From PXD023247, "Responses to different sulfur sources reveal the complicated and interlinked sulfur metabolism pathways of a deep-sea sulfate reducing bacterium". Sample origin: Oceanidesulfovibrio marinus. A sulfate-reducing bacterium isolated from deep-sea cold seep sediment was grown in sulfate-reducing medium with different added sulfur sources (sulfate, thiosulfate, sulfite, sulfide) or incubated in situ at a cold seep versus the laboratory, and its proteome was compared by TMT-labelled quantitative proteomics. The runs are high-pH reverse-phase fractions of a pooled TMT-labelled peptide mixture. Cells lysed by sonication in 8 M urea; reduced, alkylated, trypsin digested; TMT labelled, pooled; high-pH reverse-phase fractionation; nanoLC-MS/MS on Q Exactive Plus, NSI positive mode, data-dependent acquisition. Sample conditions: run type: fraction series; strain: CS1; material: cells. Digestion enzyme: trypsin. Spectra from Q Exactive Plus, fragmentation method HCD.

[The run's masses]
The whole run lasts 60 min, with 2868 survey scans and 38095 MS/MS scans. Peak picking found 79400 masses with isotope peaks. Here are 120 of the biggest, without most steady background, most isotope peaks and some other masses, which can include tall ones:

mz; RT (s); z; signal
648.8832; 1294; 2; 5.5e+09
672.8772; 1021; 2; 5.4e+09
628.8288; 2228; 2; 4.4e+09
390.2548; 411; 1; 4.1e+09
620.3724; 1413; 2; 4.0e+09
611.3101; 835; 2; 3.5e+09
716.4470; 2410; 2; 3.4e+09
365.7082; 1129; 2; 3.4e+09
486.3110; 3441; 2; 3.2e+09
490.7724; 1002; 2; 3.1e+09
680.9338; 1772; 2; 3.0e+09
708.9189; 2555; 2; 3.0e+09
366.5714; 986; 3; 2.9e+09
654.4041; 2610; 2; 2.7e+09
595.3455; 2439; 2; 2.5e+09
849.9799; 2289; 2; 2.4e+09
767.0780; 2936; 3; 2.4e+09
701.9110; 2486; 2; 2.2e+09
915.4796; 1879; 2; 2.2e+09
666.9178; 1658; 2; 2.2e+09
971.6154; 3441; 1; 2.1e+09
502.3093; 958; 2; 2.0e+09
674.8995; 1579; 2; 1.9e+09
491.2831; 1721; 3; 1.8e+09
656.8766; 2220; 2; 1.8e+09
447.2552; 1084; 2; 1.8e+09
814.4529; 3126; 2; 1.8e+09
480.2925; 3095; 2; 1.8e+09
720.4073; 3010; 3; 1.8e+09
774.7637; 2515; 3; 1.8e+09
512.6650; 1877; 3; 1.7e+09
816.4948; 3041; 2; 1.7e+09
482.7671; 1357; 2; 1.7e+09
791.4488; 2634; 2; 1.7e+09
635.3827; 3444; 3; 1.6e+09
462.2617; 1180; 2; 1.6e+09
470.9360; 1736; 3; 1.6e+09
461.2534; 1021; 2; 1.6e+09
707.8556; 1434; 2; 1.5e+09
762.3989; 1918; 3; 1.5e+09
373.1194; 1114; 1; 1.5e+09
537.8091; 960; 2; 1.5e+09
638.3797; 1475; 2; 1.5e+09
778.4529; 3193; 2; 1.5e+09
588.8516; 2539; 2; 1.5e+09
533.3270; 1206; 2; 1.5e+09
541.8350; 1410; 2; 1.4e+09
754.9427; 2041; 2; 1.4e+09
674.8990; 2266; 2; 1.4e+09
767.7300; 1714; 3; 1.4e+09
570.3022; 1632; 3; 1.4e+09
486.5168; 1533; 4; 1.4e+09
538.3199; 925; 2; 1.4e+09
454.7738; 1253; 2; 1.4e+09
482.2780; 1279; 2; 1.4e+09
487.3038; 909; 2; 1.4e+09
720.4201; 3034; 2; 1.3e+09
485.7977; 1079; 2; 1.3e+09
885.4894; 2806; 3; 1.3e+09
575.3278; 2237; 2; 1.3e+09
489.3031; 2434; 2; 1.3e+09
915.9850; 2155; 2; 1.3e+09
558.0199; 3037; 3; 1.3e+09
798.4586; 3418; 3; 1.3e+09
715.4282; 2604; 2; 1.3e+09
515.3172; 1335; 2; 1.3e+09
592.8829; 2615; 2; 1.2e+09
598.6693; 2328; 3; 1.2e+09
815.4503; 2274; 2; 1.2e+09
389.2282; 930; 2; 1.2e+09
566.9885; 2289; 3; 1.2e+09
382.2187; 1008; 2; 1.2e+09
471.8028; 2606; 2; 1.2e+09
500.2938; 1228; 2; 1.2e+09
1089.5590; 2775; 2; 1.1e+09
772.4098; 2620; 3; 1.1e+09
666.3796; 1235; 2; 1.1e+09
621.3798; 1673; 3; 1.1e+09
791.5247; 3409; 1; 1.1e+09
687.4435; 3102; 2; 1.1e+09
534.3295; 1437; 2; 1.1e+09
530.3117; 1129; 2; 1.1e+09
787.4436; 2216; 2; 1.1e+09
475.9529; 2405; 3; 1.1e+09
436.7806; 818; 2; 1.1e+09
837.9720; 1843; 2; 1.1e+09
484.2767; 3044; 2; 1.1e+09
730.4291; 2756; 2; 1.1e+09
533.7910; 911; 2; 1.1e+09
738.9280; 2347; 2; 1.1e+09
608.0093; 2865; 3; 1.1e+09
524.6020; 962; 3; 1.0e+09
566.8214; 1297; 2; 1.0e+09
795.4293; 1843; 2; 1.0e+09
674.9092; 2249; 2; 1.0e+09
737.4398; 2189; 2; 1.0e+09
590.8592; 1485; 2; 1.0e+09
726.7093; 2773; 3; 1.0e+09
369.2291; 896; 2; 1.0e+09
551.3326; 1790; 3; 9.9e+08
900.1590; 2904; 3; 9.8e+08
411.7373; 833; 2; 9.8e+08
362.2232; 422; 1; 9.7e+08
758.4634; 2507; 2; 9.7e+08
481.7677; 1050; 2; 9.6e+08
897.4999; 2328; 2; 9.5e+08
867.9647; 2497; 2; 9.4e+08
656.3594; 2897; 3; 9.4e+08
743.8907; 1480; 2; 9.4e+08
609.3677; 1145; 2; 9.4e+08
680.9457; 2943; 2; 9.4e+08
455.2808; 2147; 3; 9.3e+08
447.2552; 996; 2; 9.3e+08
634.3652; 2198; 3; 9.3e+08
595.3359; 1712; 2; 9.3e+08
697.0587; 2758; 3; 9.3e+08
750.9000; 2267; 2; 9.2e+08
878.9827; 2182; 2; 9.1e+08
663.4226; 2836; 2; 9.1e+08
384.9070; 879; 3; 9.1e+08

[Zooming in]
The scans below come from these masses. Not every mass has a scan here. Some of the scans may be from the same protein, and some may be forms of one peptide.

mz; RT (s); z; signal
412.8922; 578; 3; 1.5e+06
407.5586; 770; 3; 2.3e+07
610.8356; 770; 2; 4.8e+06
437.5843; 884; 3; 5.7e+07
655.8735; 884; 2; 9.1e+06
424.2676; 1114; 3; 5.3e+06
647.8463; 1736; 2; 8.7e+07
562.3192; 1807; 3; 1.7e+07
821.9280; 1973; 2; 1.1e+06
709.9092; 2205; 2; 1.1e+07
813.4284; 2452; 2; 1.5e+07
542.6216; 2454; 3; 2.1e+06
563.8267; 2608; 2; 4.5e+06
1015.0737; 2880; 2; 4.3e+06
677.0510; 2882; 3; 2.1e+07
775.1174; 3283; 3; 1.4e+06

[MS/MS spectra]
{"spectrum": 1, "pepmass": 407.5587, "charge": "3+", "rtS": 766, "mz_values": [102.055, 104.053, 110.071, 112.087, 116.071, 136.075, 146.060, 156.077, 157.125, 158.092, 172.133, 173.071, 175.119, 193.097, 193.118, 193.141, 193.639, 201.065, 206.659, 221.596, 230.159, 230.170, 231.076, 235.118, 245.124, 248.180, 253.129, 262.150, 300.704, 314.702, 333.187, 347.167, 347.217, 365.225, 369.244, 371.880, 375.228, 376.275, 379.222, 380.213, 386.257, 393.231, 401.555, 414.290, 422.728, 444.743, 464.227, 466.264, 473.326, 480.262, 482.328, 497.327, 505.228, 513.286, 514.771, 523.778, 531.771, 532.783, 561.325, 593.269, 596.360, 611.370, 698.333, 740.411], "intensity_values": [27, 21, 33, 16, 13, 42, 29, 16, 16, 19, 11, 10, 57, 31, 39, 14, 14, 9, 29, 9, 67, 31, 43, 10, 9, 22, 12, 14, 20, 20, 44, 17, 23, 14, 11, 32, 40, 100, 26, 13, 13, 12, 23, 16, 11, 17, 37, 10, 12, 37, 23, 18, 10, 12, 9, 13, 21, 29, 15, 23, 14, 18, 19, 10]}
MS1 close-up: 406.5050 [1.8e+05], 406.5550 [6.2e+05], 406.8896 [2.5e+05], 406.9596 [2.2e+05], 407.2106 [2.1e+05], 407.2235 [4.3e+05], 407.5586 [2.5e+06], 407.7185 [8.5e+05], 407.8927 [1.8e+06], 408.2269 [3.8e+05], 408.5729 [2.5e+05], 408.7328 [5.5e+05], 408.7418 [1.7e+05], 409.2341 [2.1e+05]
Assignments: 175.119 [y1+] | 333.187 [y3+] | 464.227 [y4+] | 480.262 [b6++] | 230.170 [cleaved tag] | 102.055 [Imm-E] | 379.222 [b4++] | 482.328 [b2-NH3+] | 593.269 [y5+] | 401.555 [p-H2O+++] | 104.053 [Imm-M] | 314.702 [b3++] | 158.092 [y1-NH3+] | 611.370 [b3-NH3+] | 444.743 [b5++] | 112.087 [Imm-R-NH3] | 193.639 [b1++] | 262.150 [y2+] | 523.778 [b7++] | 740.411 [b4-NH3+] | 514.771 [b7-H2O++] | 245.124 [y2-NH3+]
Likeliest peptide: [TMT6plex]-RIEEMASR (high, 99%)
Protein: Uncharacterized protein (DQK91_08585, A0A6P1ZIJ4)

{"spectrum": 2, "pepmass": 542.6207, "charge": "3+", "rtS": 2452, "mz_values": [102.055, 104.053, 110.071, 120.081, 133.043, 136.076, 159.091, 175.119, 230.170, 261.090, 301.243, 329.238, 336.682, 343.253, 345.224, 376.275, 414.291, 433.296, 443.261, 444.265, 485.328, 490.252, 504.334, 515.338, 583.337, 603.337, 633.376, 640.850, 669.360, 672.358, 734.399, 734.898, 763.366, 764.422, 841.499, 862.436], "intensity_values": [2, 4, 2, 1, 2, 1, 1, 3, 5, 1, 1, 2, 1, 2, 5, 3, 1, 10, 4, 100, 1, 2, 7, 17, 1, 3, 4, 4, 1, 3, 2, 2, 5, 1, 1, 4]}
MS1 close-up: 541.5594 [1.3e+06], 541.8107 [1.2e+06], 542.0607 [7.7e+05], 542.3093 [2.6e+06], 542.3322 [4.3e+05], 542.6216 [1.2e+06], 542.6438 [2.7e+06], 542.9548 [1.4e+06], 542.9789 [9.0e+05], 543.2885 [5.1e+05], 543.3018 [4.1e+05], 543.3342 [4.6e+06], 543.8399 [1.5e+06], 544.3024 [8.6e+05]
Assignments: 433.296 [y2+] | 504.334 [y3+] | 230.170 [cleaved tag] | 763.366 [b4+] | 862.436 [b5+] | 633.376 [y4+] | 104.053 [Imm-M] | 376.275 [y1+] | 603.337 [b3+] | 133.043 [Imm-C(cam)] | 490.252 [b2+] | 102.055 [Imm-E] | 764.422 [y5+]
Likeliest peptide: [TMT6plex]-MELC[Carbamidomethyl]VMEAGK[TMT6plex] (high, 99%)
Protein: Uncharacterized protein (E8L03_10730, A0ABX6NGN4)

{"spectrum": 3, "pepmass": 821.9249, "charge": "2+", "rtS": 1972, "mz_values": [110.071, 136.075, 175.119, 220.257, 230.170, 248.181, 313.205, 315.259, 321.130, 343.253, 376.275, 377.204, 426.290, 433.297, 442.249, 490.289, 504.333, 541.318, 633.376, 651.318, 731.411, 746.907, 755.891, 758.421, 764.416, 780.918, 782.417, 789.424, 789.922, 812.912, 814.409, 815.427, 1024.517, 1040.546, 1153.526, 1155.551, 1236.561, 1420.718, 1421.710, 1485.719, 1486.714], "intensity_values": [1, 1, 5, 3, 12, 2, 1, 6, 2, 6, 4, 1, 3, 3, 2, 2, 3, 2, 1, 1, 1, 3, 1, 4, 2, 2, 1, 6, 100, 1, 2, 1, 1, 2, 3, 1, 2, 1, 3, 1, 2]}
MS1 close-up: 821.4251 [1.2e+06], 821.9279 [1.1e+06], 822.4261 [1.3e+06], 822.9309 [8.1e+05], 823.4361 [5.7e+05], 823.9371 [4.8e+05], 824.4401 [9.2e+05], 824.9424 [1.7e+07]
Assignments: 789.922 [p-CH4SO++ isotope] | 230.170 [cleaved tag] | 789.424 [p-CH4SO++] | 376.275 [y1+] | 504.333 [y3+] | 433.297 [y2+] | 764.416 [y5+] | 442.249 [b2-CH4SO+] | 377.204 [b1+] | 633.376 [y4+] | 812.912 [p-NH3++]
Likeliest peptide: [TMT6plex]-M[Oxidation]ELC[Carbamidomethyl]VMEAGK[TMT6plex] via the M+1 peak (fairly high, 85%)
Protein: Uncharacterized protein (E8L03_10730, A0ABX6NGN4)

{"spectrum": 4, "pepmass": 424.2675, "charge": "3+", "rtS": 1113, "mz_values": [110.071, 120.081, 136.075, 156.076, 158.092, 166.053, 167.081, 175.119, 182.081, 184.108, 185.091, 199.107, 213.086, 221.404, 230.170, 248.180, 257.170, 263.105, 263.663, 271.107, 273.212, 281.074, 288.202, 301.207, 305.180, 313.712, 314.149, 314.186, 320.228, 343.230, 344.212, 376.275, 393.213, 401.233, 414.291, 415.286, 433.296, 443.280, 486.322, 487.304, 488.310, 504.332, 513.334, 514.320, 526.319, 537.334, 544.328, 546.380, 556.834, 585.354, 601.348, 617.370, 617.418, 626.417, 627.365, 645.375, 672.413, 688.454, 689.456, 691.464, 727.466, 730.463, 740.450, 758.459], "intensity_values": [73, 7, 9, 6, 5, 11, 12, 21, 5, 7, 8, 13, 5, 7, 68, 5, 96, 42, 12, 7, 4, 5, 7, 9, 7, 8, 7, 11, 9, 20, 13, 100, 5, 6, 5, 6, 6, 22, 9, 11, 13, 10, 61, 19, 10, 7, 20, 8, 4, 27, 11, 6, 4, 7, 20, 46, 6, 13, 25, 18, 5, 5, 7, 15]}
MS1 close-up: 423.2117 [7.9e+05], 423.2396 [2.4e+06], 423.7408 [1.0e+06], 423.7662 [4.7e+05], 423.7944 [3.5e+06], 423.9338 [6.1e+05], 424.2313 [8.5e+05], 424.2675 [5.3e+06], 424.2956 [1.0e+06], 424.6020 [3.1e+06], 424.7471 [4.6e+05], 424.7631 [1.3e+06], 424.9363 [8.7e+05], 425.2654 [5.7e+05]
Assignments: 376.275 [y1+] | 257.170 [y2++] | 110.071 [Imm-H] | 230.170 [cleaved tag] | 513.334 [y2+] | 645.375 [b4+] | 443.280 [b2+] | 544.328 [b3+] | 627.365 [b4-H2O+] | 758.459 [b5+] | 344.212 [b1+] | 526.319 [b3-H2O+] | 313.712 [y3++] | 740.450 [b5-H2O+] | 626.417 [y3+] | 415.286 [a2+] | 727.466 [y4+] | 730.463 [a5+]
Likeliest peptide: [TMT6plex]-NVTTLHK[TMT6plex] (high, 99%)
Protein: Uncharacterized protein (DQK91_08585, A0A6P1ZIJ4)

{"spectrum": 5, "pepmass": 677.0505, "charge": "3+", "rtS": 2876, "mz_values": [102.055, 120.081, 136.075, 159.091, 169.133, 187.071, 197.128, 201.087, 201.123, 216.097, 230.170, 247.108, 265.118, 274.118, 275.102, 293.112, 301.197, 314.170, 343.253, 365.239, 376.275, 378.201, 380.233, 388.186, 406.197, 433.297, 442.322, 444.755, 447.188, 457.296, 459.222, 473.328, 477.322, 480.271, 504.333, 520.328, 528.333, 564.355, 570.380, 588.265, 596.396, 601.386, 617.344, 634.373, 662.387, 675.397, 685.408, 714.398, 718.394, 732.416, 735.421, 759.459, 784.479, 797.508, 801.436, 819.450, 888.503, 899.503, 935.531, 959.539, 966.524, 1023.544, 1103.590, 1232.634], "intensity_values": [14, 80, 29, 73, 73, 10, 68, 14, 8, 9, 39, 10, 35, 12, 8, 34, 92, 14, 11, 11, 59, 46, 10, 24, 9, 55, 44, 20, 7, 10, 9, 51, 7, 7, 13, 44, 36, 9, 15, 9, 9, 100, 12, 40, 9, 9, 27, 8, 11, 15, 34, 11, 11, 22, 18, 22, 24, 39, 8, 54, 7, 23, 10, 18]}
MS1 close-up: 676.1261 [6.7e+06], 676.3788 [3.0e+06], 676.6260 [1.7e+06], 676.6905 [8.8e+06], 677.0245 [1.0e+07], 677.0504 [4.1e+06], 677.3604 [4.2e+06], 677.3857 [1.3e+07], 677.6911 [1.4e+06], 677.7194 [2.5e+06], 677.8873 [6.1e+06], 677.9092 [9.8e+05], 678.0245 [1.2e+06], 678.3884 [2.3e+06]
Assignments: 601.386 [y3+] | 301.197 [y3++] | 120.081 [Imm-F] | 376.275 [y1+] | 899.503 [b6+] | 230.170 [cleaved tag] | 685.408 [b4+] | 797.508 [y5+] | 1232.634 [b9+] | 570.380 [b3+] | 102.055 [Imm-E] | 504.333 [y2+] | 784.479 [b5+] | 1103.590 [b8+] | 457.296 [b2+]
Likeliest peptide: [TMT6plex]-NLIDVDFGEPVPQK[TMT6plex] (high, 99%)
Protein: Uncharacterized protein (DQK91_08585, A0A6P1ZIJ4)

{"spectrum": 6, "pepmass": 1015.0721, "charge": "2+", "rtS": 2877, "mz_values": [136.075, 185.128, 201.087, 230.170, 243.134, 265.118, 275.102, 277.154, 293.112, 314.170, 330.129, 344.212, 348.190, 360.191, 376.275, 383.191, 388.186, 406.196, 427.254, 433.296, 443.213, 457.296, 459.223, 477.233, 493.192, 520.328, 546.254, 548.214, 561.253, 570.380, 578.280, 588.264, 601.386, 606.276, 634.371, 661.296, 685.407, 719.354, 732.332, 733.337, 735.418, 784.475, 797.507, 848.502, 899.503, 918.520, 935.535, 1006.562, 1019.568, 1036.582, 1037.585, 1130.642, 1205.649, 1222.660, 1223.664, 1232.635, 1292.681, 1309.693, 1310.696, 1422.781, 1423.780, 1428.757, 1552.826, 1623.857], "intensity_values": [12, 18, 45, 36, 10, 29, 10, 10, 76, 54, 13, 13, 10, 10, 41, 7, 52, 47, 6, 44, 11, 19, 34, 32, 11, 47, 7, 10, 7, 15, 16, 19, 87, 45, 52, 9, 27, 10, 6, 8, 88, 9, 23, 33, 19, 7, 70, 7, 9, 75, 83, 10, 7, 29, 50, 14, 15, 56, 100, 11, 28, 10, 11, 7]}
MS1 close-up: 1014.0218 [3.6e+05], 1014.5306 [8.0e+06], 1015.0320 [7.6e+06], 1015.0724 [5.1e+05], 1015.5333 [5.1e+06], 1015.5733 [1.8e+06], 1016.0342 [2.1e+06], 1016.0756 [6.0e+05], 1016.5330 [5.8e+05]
Same neutral mass as scan 5, in a different charge state and at about the same time. Shared peaks include that scan's b3+, b4+, b5+, b6+, b9+, y1+, y3+ and y5+.
Assignments: 601.386 [y3+] | 376.275 [y1+] | 230.170 [cleaved tag] | 685.407 [b4+] | 797.507 [y5+] | 899.503 [b6+] | 457.296 [b2+] | 570.380 [b3+] | 1232.635 [b9+] | 344.212 [b1+] | 1130.642 [y8+] | 1428.757 [b11+] | 784.475 [b5+] | 1006.562 [p-NH3++]
Likeliest peptide: [TMT6plex]-NLIDVDFGEPVPQK[TMT6plex] (high, 99%)
Protein: Uncharacterized protein (DQK91_08585, A0A6P1ZIJ4)

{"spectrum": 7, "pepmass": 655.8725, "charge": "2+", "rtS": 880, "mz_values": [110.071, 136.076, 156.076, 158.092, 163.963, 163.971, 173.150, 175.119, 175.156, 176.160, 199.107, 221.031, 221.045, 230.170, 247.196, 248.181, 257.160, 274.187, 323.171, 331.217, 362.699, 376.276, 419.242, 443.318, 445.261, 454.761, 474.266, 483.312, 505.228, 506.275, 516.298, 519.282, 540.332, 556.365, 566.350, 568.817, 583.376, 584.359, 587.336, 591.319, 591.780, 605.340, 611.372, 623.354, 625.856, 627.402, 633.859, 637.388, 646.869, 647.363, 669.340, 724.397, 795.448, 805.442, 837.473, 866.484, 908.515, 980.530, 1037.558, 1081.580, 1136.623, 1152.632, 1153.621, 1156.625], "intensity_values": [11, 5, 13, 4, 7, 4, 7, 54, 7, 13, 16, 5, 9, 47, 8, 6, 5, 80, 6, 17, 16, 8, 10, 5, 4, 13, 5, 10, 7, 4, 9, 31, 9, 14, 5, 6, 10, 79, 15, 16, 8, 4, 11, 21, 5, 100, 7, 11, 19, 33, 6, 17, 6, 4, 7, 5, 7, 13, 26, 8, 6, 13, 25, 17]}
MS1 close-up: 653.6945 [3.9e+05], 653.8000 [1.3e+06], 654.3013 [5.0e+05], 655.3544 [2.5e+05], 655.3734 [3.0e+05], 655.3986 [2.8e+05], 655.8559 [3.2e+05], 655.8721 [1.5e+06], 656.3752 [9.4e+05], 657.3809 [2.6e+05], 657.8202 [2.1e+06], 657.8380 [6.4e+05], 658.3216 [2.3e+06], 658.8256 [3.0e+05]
Assignments: 274.187 [y2+] | 175.119 [y1+] | 230.170 [cleaved tag] | 647.363 [p-NH3++] | 519.282 [b8++] | 1037.558 [b8+] | 646.869 [p-H2O++] | 331.217 [b1+] | 724.397 [b5+] | 362.699 [b5++] | 587.336 [b4+] | 454.761 [b7++] | 980.530 [y9+] | 110.071 [Imm-H] | 419.242 [b6++] | 516.298 [b3+] | 837.473 [b6+] | 908.515 [b7+] | 568.817 [b9++] | 1136.623 [b9+] | 795.448 [y7+] | 257.160 [y2-NH3+] | 866.484 [y8+] | 474.266 [y4+] | 158.092 [y1-NH3+] | 445.261 [b2+]
Likeliest peptide: [TMT6plex]-TNAAHLAEVR (high, 99%)
Protein: NUDIX domain-containing protein (E8L03_02110, A0ABX6NCJ7)

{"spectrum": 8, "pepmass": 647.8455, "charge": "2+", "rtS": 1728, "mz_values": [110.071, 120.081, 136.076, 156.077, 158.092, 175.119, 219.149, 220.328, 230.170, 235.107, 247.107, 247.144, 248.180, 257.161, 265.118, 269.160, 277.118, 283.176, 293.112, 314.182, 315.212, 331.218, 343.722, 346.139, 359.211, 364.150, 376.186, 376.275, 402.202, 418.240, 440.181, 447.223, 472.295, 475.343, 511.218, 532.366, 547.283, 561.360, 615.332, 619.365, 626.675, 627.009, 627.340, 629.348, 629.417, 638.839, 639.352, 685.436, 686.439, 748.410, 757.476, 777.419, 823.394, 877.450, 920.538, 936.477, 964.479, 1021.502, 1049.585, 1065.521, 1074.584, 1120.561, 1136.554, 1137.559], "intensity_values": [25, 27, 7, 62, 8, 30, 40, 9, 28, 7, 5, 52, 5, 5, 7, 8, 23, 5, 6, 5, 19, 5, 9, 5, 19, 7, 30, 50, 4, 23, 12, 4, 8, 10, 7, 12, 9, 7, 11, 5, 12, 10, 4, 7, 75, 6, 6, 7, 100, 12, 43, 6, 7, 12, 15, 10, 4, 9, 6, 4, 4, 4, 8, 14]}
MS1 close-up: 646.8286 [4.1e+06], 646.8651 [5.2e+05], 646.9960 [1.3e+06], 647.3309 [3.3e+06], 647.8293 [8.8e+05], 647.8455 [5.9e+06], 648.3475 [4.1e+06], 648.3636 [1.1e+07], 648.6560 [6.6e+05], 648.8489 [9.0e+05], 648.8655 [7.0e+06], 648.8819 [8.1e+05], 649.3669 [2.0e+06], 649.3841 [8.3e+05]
Assignments: 175.119 [y1+] | 230.170 [cleaved tag] | 120.081 [Imm-F] | 418.240 [y4+] | 359.211 [b1+] | 877.450 [b5+] | 748.410 [b4+] | 936.477 [y8+] | 547.283 [y5+] | 1021.502 [b7+] | 472.295 [b2+] | 158.092 [y1-NH3+] | 823.394 [y7+] | 638.839 [p-H2O++] | 257.161 [y2-NH3+] | 619.365 [b3+] | 331.218 [a1+] | 314.182 [y3-NH3+] | 1120.561 [b8+] | 964.479 [b6+]
Likeliest peptide: [TMT6plex]-EIFEESGVR (high, 99%)
Protein: NUDIX domain-containing protein (E8L03_02110, A0ABX6NCJ7)

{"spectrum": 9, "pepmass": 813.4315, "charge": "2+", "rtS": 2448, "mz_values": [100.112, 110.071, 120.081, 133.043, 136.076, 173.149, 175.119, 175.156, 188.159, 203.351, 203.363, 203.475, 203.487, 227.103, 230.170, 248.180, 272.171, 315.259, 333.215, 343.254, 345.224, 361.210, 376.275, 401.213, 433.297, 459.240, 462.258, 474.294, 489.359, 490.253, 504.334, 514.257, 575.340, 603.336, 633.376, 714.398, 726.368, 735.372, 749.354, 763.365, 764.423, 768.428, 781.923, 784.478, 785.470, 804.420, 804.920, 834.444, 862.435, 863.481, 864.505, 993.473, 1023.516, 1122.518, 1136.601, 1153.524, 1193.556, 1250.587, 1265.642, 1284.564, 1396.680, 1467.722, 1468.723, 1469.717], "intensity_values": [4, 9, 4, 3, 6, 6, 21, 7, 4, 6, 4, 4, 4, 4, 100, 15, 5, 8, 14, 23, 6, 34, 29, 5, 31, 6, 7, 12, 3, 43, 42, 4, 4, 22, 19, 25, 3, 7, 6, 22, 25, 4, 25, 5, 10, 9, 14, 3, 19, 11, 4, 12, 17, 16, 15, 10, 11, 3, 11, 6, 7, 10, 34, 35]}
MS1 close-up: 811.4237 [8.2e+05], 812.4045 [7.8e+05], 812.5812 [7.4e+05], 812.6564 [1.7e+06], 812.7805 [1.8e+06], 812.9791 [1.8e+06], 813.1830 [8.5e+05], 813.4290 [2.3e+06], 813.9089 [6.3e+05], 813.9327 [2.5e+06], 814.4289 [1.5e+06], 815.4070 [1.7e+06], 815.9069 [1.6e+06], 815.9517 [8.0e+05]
Same neutral mass as scan 2, at another charge and at about the same time. Shared peaks include that scan's b3+, b4+, b5+, y1+, y2+, y3+, y4+ and y5+.
Assignments: 230.170 [cleaved tag] | 490.253 [b2+] | 504.334 [y3+] | 361.210 [b1+] | 433.297 [y2+] | 376.275 [y1+] | 764.423 [y5+] | 603.336 [b3+] | 763.365 [b4+] | 633.376 [y4+] | 862.435 [b5+] | 1023.516 [y7+] | 1122.518 [b7+] | 1136.601 [y8+] | 804.920 [p-NH3++] | 333.215 [a1+] | 993.473 [b6+] | 1193.556 [b8+] | 863.481 [y6+] | 1265.642 [y9+] | 804.420 [p-H2O++] | 462.258 [a2+] | 735.372 [a4+] | 575.340 [a3+] | 1250.587 [b9+] | 834.444 [a5+] | 133.043 [Imm-C(cam)]
Likeliest peptide: [TMT6plex]-MELC[Carbamidomethyl]VMEAGK[TMT6plex] (high, 99%)
Protein: Uncharacterized protein (E8L03_10730, A0ABX6NGN4)

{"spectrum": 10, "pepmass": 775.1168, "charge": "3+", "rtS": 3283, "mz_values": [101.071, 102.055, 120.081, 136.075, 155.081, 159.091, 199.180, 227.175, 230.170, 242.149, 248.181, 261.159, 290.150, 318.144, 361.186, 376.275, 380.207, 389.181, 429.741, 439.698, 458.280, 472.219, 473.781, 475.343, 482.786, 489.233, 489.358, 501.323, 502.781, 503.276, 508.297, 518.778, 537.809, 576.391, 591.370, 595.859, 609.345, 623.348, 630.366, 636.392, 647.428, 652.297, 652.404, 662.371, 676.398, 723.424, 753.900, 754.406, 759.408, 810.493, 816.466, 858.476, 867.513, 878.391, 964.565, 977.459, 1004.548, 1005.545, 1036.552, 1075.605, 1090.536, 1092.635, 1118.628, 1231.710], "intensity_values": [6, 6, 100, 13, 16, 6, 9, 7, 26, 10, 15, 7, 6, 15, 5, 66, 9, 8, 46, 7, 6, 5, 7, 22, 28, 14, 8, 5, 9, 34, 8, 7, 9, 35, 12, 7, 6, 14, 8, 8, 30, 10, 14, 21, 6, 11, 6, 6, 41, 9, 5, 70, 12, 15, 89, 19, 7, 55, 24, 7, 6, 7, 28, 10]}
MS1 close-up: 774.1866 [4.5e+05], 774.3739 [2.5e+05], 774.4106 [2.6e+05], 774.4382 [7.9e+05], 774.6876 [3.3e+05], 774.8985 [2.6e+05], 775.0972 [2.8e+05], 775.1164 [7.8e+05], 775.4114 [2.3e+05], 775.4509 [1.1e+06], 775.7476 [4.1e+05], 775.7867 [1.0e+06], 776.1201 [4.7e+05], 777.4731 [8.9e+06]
Assignments: 120.081 [Imm-F] | 964.565 [y7+] | 858.476 [b6+] | 376.275 [y1+] | 1005.545 [b7+] | 759.408 [b5+] | 576.391 [y3+] | 647.428 [y4+] | 482.786 [y7++] | 1118.628 [b8+] | 230.170 [cleaved tag] | 475.343 [y2+] | 155.081 [internal PG] | 318.144 [internal PGY] | 136.075 [Imm-Y] | 867.513 [y6+] | 1231.710 [b9+] | 242.149 [internal LQ] | 537.809 [y8-H2O++] | 199.180 [internal LL-CO] | 810.493 [y5+] | 389.181 [internal PGYA] | 630.366 [b4+] | 1075.605 [y8-NH3+] | 473.781 [y7-H2O++] | 227.175 [internal LL] | 261.159 [internal FL] | 101.071 [Imm-Q] | 102.055 [Imm-E] | 501.323 [b3+]
Likeliest peptide: [TMT6plex]-ATVEEVFLLQPGYATVK[TMT6plex] (high, 99%)
Protein: NUDIX domain-containing protein (E8L03_02110, A0ABX6NCJ7)

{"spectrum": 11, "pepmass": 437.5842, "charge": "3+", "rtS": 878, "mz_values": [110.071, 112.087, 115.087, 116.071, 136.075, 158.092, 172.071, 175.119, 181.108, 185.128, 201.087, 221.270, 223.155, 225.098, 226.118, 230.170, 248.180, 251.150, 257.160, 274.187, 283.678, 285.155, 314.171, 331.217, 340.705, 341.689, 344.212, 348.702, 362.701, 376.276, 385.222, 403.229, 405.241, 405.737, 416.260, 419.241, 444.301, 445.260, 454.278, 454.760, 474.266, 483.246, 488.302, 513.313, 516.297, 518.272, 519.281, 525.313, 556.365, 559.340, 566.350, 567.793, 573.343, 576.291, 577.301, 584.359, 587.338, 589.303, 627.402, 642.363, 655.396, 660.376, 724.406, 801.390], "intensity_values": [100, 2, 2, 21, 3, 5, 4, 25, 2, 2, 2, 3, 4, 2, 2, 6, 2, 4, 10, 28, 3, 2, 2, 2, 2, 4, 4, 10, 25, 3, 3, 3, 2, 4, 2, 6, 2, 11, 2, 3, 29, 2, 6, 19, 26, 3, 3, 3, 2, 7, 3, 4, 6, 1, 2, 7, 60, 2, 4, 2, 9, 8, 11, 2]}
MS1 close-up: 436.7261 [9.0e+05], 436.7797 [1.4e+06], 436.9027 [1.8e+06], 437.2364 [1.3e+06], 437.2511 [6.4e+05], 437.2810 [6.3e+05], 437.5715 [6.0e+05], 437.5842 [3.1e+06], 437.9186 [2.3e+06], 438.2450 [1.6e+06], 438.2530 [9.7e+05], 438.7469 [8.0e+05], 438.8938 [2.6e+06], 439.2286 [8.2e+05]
The same neutral mass as scan 7, at another charge and at about the same time. Shared peaks include scan 7's b4+, b5++, b6++, b7++, b8++, y1+, y2+ and y4+.
Assignments: 110.071 [Imm-H] | 587.338 [b4+] | 474.266 [y4+] | 274.187 [y2+] | 516.297 [b3+] | 175.119 [y1+] | 362.701 [b5++] | 445.260 [b2+] | 257.160 [y2-NH3+] | 559.340 [a4+] | 419.241 [b6++] | 488.302 [a3+] | 230.170 [cleaved tag] | 158.092 [y1-NH3+] | 223.155 [internal HL-CO] | 251.150 [internal HL] | 519.281 [b8++] | 454.760 [b7++] | 403.229 [y3+] | 385.222 [y3-H2O+] | 112.087 [Imm-R-NH3] | 331.217 [b1+] | 185.128 [internal LA] | 201.087 [internal AE] | 314.171 [internal LAE]
Likeliest peptide: [TMT6plex]-TNAAHLAEVR (high, 99%)
Protein: NUDIX domain-containing protein (E8L03_02110, A0ABX6NCJ7)

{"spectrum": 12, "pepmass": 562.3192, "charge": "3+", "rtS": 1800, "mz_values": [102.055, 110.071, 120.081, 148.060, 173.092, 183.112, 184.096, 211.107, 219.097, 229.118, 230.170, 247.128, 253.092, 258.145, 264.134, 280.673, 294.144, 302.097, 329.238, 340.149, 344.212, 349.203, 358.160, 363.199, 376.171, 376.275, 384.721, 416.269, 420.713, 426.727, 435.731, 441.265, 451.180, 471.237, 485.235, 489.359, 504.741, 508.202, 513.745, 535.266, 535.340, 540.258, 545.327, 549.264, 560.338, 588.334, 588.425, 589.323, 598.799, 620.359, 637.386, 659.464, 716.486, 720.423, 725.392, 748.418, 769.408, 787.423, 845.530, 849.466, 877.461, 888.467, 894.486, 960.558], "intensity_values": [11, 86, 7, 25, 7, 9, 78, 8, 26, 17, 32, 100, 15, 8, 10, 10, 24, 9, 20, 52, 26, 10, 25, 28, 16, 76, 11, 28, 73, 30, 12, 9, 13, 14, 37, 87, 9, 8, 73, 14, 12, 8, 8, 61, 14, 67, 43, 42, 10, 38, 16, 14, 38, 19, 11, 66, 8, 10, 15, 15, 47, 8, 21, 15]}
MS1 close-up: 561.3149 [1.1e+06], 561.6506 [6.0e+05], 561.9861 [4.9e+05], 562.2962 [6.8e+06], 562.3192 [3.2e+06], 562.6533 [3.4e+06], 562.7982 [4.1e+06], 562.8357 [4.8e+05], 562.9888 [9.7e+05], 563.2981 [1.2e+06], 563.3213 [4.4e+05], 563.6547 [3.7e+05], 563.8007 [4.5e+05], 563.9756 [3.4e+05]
Assignments: 489.359 [y2+] | 110.071 [Imm-H] | 376.275 [y1+] | 420.713 [b5++] | 513.745 [b7++] | 588.334 [b3+] | 549.264 [b8++] | 588.425 [y3+] | 716.486 [y5+] | 485.235 [b6++] | 230.170 [cleaved tag] | 363.199 [b4++] | 344.212 [b1+] | 253.092 [internal HD] | 845.530 [y6+] | 960.558 [y7+] | 560.338 [a3+] | 659.464 [y4+] | 725.392 [b4+] | 102.055 [Imm-E] | 598.799 [b9++] | 441.265 [b2+] | 302.097 [internal DEG] | 504.741 [b7-H2O++] | 540.258 [b8-H2O++] | 120.081 [Imm-F]
Likeliest peptide: [TMT6plex]-NPFHDEGAVIK[TMT6plex] (high, 99%)
Protein: Cobyrinate a,c-diamide synthase (cbiA, A0ABX6NJ58)

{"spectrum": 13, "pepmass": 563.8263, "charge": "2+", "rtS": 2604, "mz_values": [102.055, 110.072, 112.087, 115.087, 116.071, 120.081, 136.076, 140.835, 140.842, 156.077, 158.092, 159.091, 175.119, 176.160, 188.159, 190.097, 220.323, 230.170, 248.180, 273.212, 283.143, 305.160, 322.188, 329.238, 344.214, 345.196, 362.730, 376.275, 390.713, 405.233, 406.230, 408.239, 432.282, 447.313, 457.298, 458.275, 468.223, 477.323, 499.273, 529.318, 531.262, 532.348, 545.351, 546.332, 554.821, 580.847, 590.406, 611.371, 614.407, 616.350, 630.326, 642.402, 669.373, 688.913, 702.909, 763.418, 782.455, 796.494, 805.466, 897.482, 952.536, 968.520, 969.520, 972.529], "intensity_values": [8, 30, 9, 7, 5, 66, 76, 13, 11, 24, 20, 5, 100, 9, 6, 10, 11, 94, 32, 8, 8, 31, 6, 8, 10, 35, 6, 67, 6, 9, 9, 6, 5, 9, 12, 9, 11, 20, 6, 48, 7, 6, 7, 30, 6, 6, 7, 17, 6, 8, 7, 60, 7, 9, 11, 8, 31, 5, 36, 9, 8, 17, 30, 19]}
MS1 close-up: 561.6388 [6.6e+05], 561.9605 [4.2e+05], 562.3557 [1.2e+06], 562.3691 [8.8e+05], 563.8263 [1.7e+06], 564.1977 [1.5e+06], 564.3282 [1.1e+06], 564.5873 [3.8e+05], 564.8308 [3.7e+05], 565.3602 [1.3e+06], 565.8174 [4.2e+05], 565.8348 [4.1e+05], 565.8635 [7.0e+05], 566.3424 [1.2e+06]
Assignments: 175.119 [y1+] | 230.170 [cleaved tag] | 136.076 [Imm-Y] | 120.081 [Imm-F] | 642.402 [b4+] | 529.318 [b3+] | 805.466 [b5+] | 345.196 [b1+] | 305.160 [y2-NH3+] | 782.455 [y6+] | 158.092 [y1-NH3+] | 468.223 [y3-NH3+] | 112.087 [Imm-R-NH3] | 952.536 [b6+] | 669.373 [y5+] | 554.821 [p-H2O++] | 614.407 [a4+] | 322.188 [y2+]
Likeliest peptide: [TMT6plex]-DLAIYFR (high, 99%)
Protein: ABC transporter permease (DQK91_15770, A0A6P1ZDB7)

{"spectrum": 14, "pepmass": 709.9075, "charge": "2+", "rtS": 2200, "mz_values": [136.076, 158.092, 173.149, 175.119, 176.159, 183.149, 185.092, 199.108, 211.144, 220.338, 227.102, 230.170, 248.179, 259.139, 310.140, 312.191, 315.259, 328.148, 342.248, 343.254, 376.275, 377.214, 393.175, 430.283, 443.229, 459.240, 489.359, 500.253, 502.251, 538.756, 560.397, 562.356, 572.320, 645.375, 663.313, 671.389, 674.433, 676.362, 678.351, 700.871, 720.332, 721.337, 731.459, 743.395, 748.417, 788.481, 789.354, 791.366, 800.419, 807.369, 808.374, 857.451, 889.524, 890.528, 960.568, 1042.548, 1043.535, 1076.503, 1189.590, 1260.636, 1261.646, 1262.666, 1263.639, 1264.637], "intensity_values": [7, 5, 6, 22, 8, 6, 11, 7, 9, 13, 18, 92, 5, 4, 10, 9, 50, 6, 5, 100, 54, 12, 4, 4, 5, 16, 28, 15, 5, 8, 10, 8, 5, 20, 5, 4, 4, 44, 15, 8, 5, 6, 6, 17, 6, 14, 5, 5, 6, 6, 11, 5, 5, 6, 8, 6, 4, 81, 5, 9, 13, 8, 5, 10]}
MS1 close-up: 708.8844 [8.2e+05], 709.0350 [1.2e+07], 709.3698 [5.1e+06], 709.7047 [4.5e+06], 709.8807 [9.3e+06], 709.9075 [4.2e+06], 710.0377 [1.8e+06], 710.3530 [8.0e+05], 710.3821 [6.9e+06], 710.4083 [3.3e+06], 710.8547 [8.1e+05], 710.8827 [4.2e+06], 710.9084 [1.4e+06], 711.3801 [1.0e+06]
Assignments: 230.170 [cleaved tag] | 376.275 [y1+] | 459.240 [b3+] | 562.356 [y2+] | 960.568 [y6+] | 748.417 [y4+] | 572.320 [b4+] | 857.451 [b7+] | 1043.535 [b8+] | 671.389 [b5+]
Likeliest peptide: [TMT6plex]-GGDLVGEWK[TMT6plex] (medium, 65%)
Protein: Uncharacterized protein (E8L03_10730, A0ABX6NGN4), if the peptide is right

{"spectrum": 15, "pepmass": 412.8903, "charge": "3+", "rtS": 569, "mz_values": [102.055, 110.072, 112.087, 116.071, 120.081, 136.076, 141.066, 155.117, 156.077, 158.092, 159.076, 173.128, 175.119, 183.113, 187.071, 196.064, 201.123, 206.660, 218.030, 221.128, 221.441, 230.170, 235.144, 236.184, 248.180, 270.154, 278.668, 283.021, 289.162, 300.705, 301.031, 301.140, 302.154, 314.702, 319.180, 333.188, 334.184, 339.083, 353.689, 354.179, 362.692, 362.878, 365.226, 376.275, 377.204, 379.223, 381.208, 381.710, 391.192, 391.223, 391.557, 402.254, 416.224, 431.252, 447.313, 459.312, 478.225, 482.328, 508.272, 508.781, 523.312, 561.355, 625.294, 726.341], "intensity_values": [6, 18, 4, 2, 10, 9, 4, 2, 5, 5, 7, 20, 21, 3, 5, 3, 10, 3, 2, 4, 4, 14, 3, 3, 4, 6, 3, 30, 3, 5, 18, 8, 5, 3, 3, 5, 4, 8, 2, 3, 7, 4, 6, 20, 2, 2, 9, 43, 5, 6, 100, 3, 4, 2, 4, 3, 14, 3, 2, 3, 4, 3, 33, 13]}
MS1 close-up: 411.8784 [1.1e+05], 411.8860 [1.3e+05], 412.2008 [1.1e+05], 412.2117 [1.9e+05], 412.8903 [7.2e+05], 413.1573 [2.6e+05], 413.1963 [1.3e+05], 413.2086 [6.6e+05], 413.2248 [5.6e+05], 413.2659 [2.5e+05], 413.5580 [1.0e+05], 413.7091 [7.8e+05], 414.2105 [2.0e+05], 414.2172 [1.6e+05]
Against scan 1, this peptide measures about 15.99 Da heavier. Shared peaks include that scan's b3++, b4++, y1+ and y3+.
Assignments: 391.557 [p-CH4SO+++] | 175.119 [y1+] | 230.170 [cleaved tag] | 102.055 [Imm-E] | 158.092 [y1-NH3+] | 333.188 [y3+] | 112.087 [Imm-R-NH3] | 416.224 [y4-CH4SO+] | 482.328 [b2-NH3+] | 314.702 [b3++] | 379.223 [b4++]
Likeliest peptide: [TMT6plex]-RIEEM[Oxidation]ASR (fairly high, 90%)
Protein: Uncharacterized protein (DQK91_08585, A0A6P1ZIJ4)

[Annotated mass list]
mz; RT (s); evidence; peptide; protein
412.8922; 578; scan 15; [TMT6plex]-RIEEM[Oxidation]ASR; Uncharacterized protein (A0A6P1ZIJ4)
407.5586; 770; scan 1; [TMT6plex]-RIEEMASR; Uncharacterized protein (A0A6P1ZIJ4)
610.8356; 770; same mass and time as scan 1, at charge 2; [TMT6plex]-RIEEMASR; Uncharacterized protein (A0A6P1ZIJ4)
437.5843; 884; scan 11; [TMT6plex]-TNAAHLAEVR; NUDIX domain-containing protein (A0ABX6NCJ7)
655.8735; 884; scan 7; [TMT6plex]-TNAAHLAEVR; NUDIX domain-containing protein (A0ABX6NCJ7)
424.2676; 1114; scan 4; [TMT6plex]-NVTTLHK[TMT6plex]; Uncharacterized protein (A0A6P1ZIJ4)
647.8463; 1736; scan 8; [TMT6plex]-EIFEESGVR; NUDIX domain-containing protein (A0ABX6NCJ7)
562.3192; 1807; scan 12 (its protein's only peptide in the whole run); [TMT6plex]-NPFHDEGAVIK[TMT6plex]; cbiA (rests on one peptide)
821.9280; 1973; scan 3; [TMT6plex]-M[Oxidation]ELC[Carbamidomethyl]VMEAGK[TMT6plex] via the M+1 peak; Uncharacterized protein (A0ABX6NGN4)
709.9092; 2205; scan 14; [TMT6plex]-GGDLVGEWK[TMT6plex] (uncertain); Uncharacterized protein (A0ABX6NGN4), if the peptide is right
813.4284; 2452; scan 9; [TMT6plex]-MELC[Carbamidomethyl]VMEAGK[TMT6plex]; Uncharacterized protein (A0ABX6NGN4)
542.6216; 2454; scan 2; [TMT6plex]-MELC[Carbamidomethyl]VMEAGK[TMT6plex]; Uncharacterized protein (A0ABX6NGN4)
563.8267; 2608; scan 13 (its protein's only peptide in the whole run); [TMT6plex]-DLAIYFR; ABC transporter permease (A0A6P1ZDB7) (rests on one peptide)
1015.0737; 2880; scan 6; [TMT6plex]-NLIDVDFGEPVPQK[TMT6plex]; Uncharacterized protein (A0A6P1ZIJ4)
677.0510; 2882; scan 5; [TMT6plex]-NLIDVDFGEPVPQK[TMT6plex]; Uncharacterized protein (A0A6P1ZIJ4)
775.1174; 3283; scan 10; [TMT6plex]-ATVEEVFLLQPGYATVK[TMT6plex]; NUDIX domain-containing protein (A0ABX6NCJ7)

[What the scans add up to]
- Scans 1, 4, 5, 6 and 15: 3 peptides of Uncharacterized protein (DQK91_08585, A0A6P1ZIJ4). These scans cover residues 146-153 and 252-272 of its 284 residues.
- Scans 7, 8, 10 and 11: 3 peptides of NUDIX domain-containing protein (E8L03_02110, A0ABX6NCJ7). These scans cover residues 60-76, 120-128 and 191-200 of its 213 residues.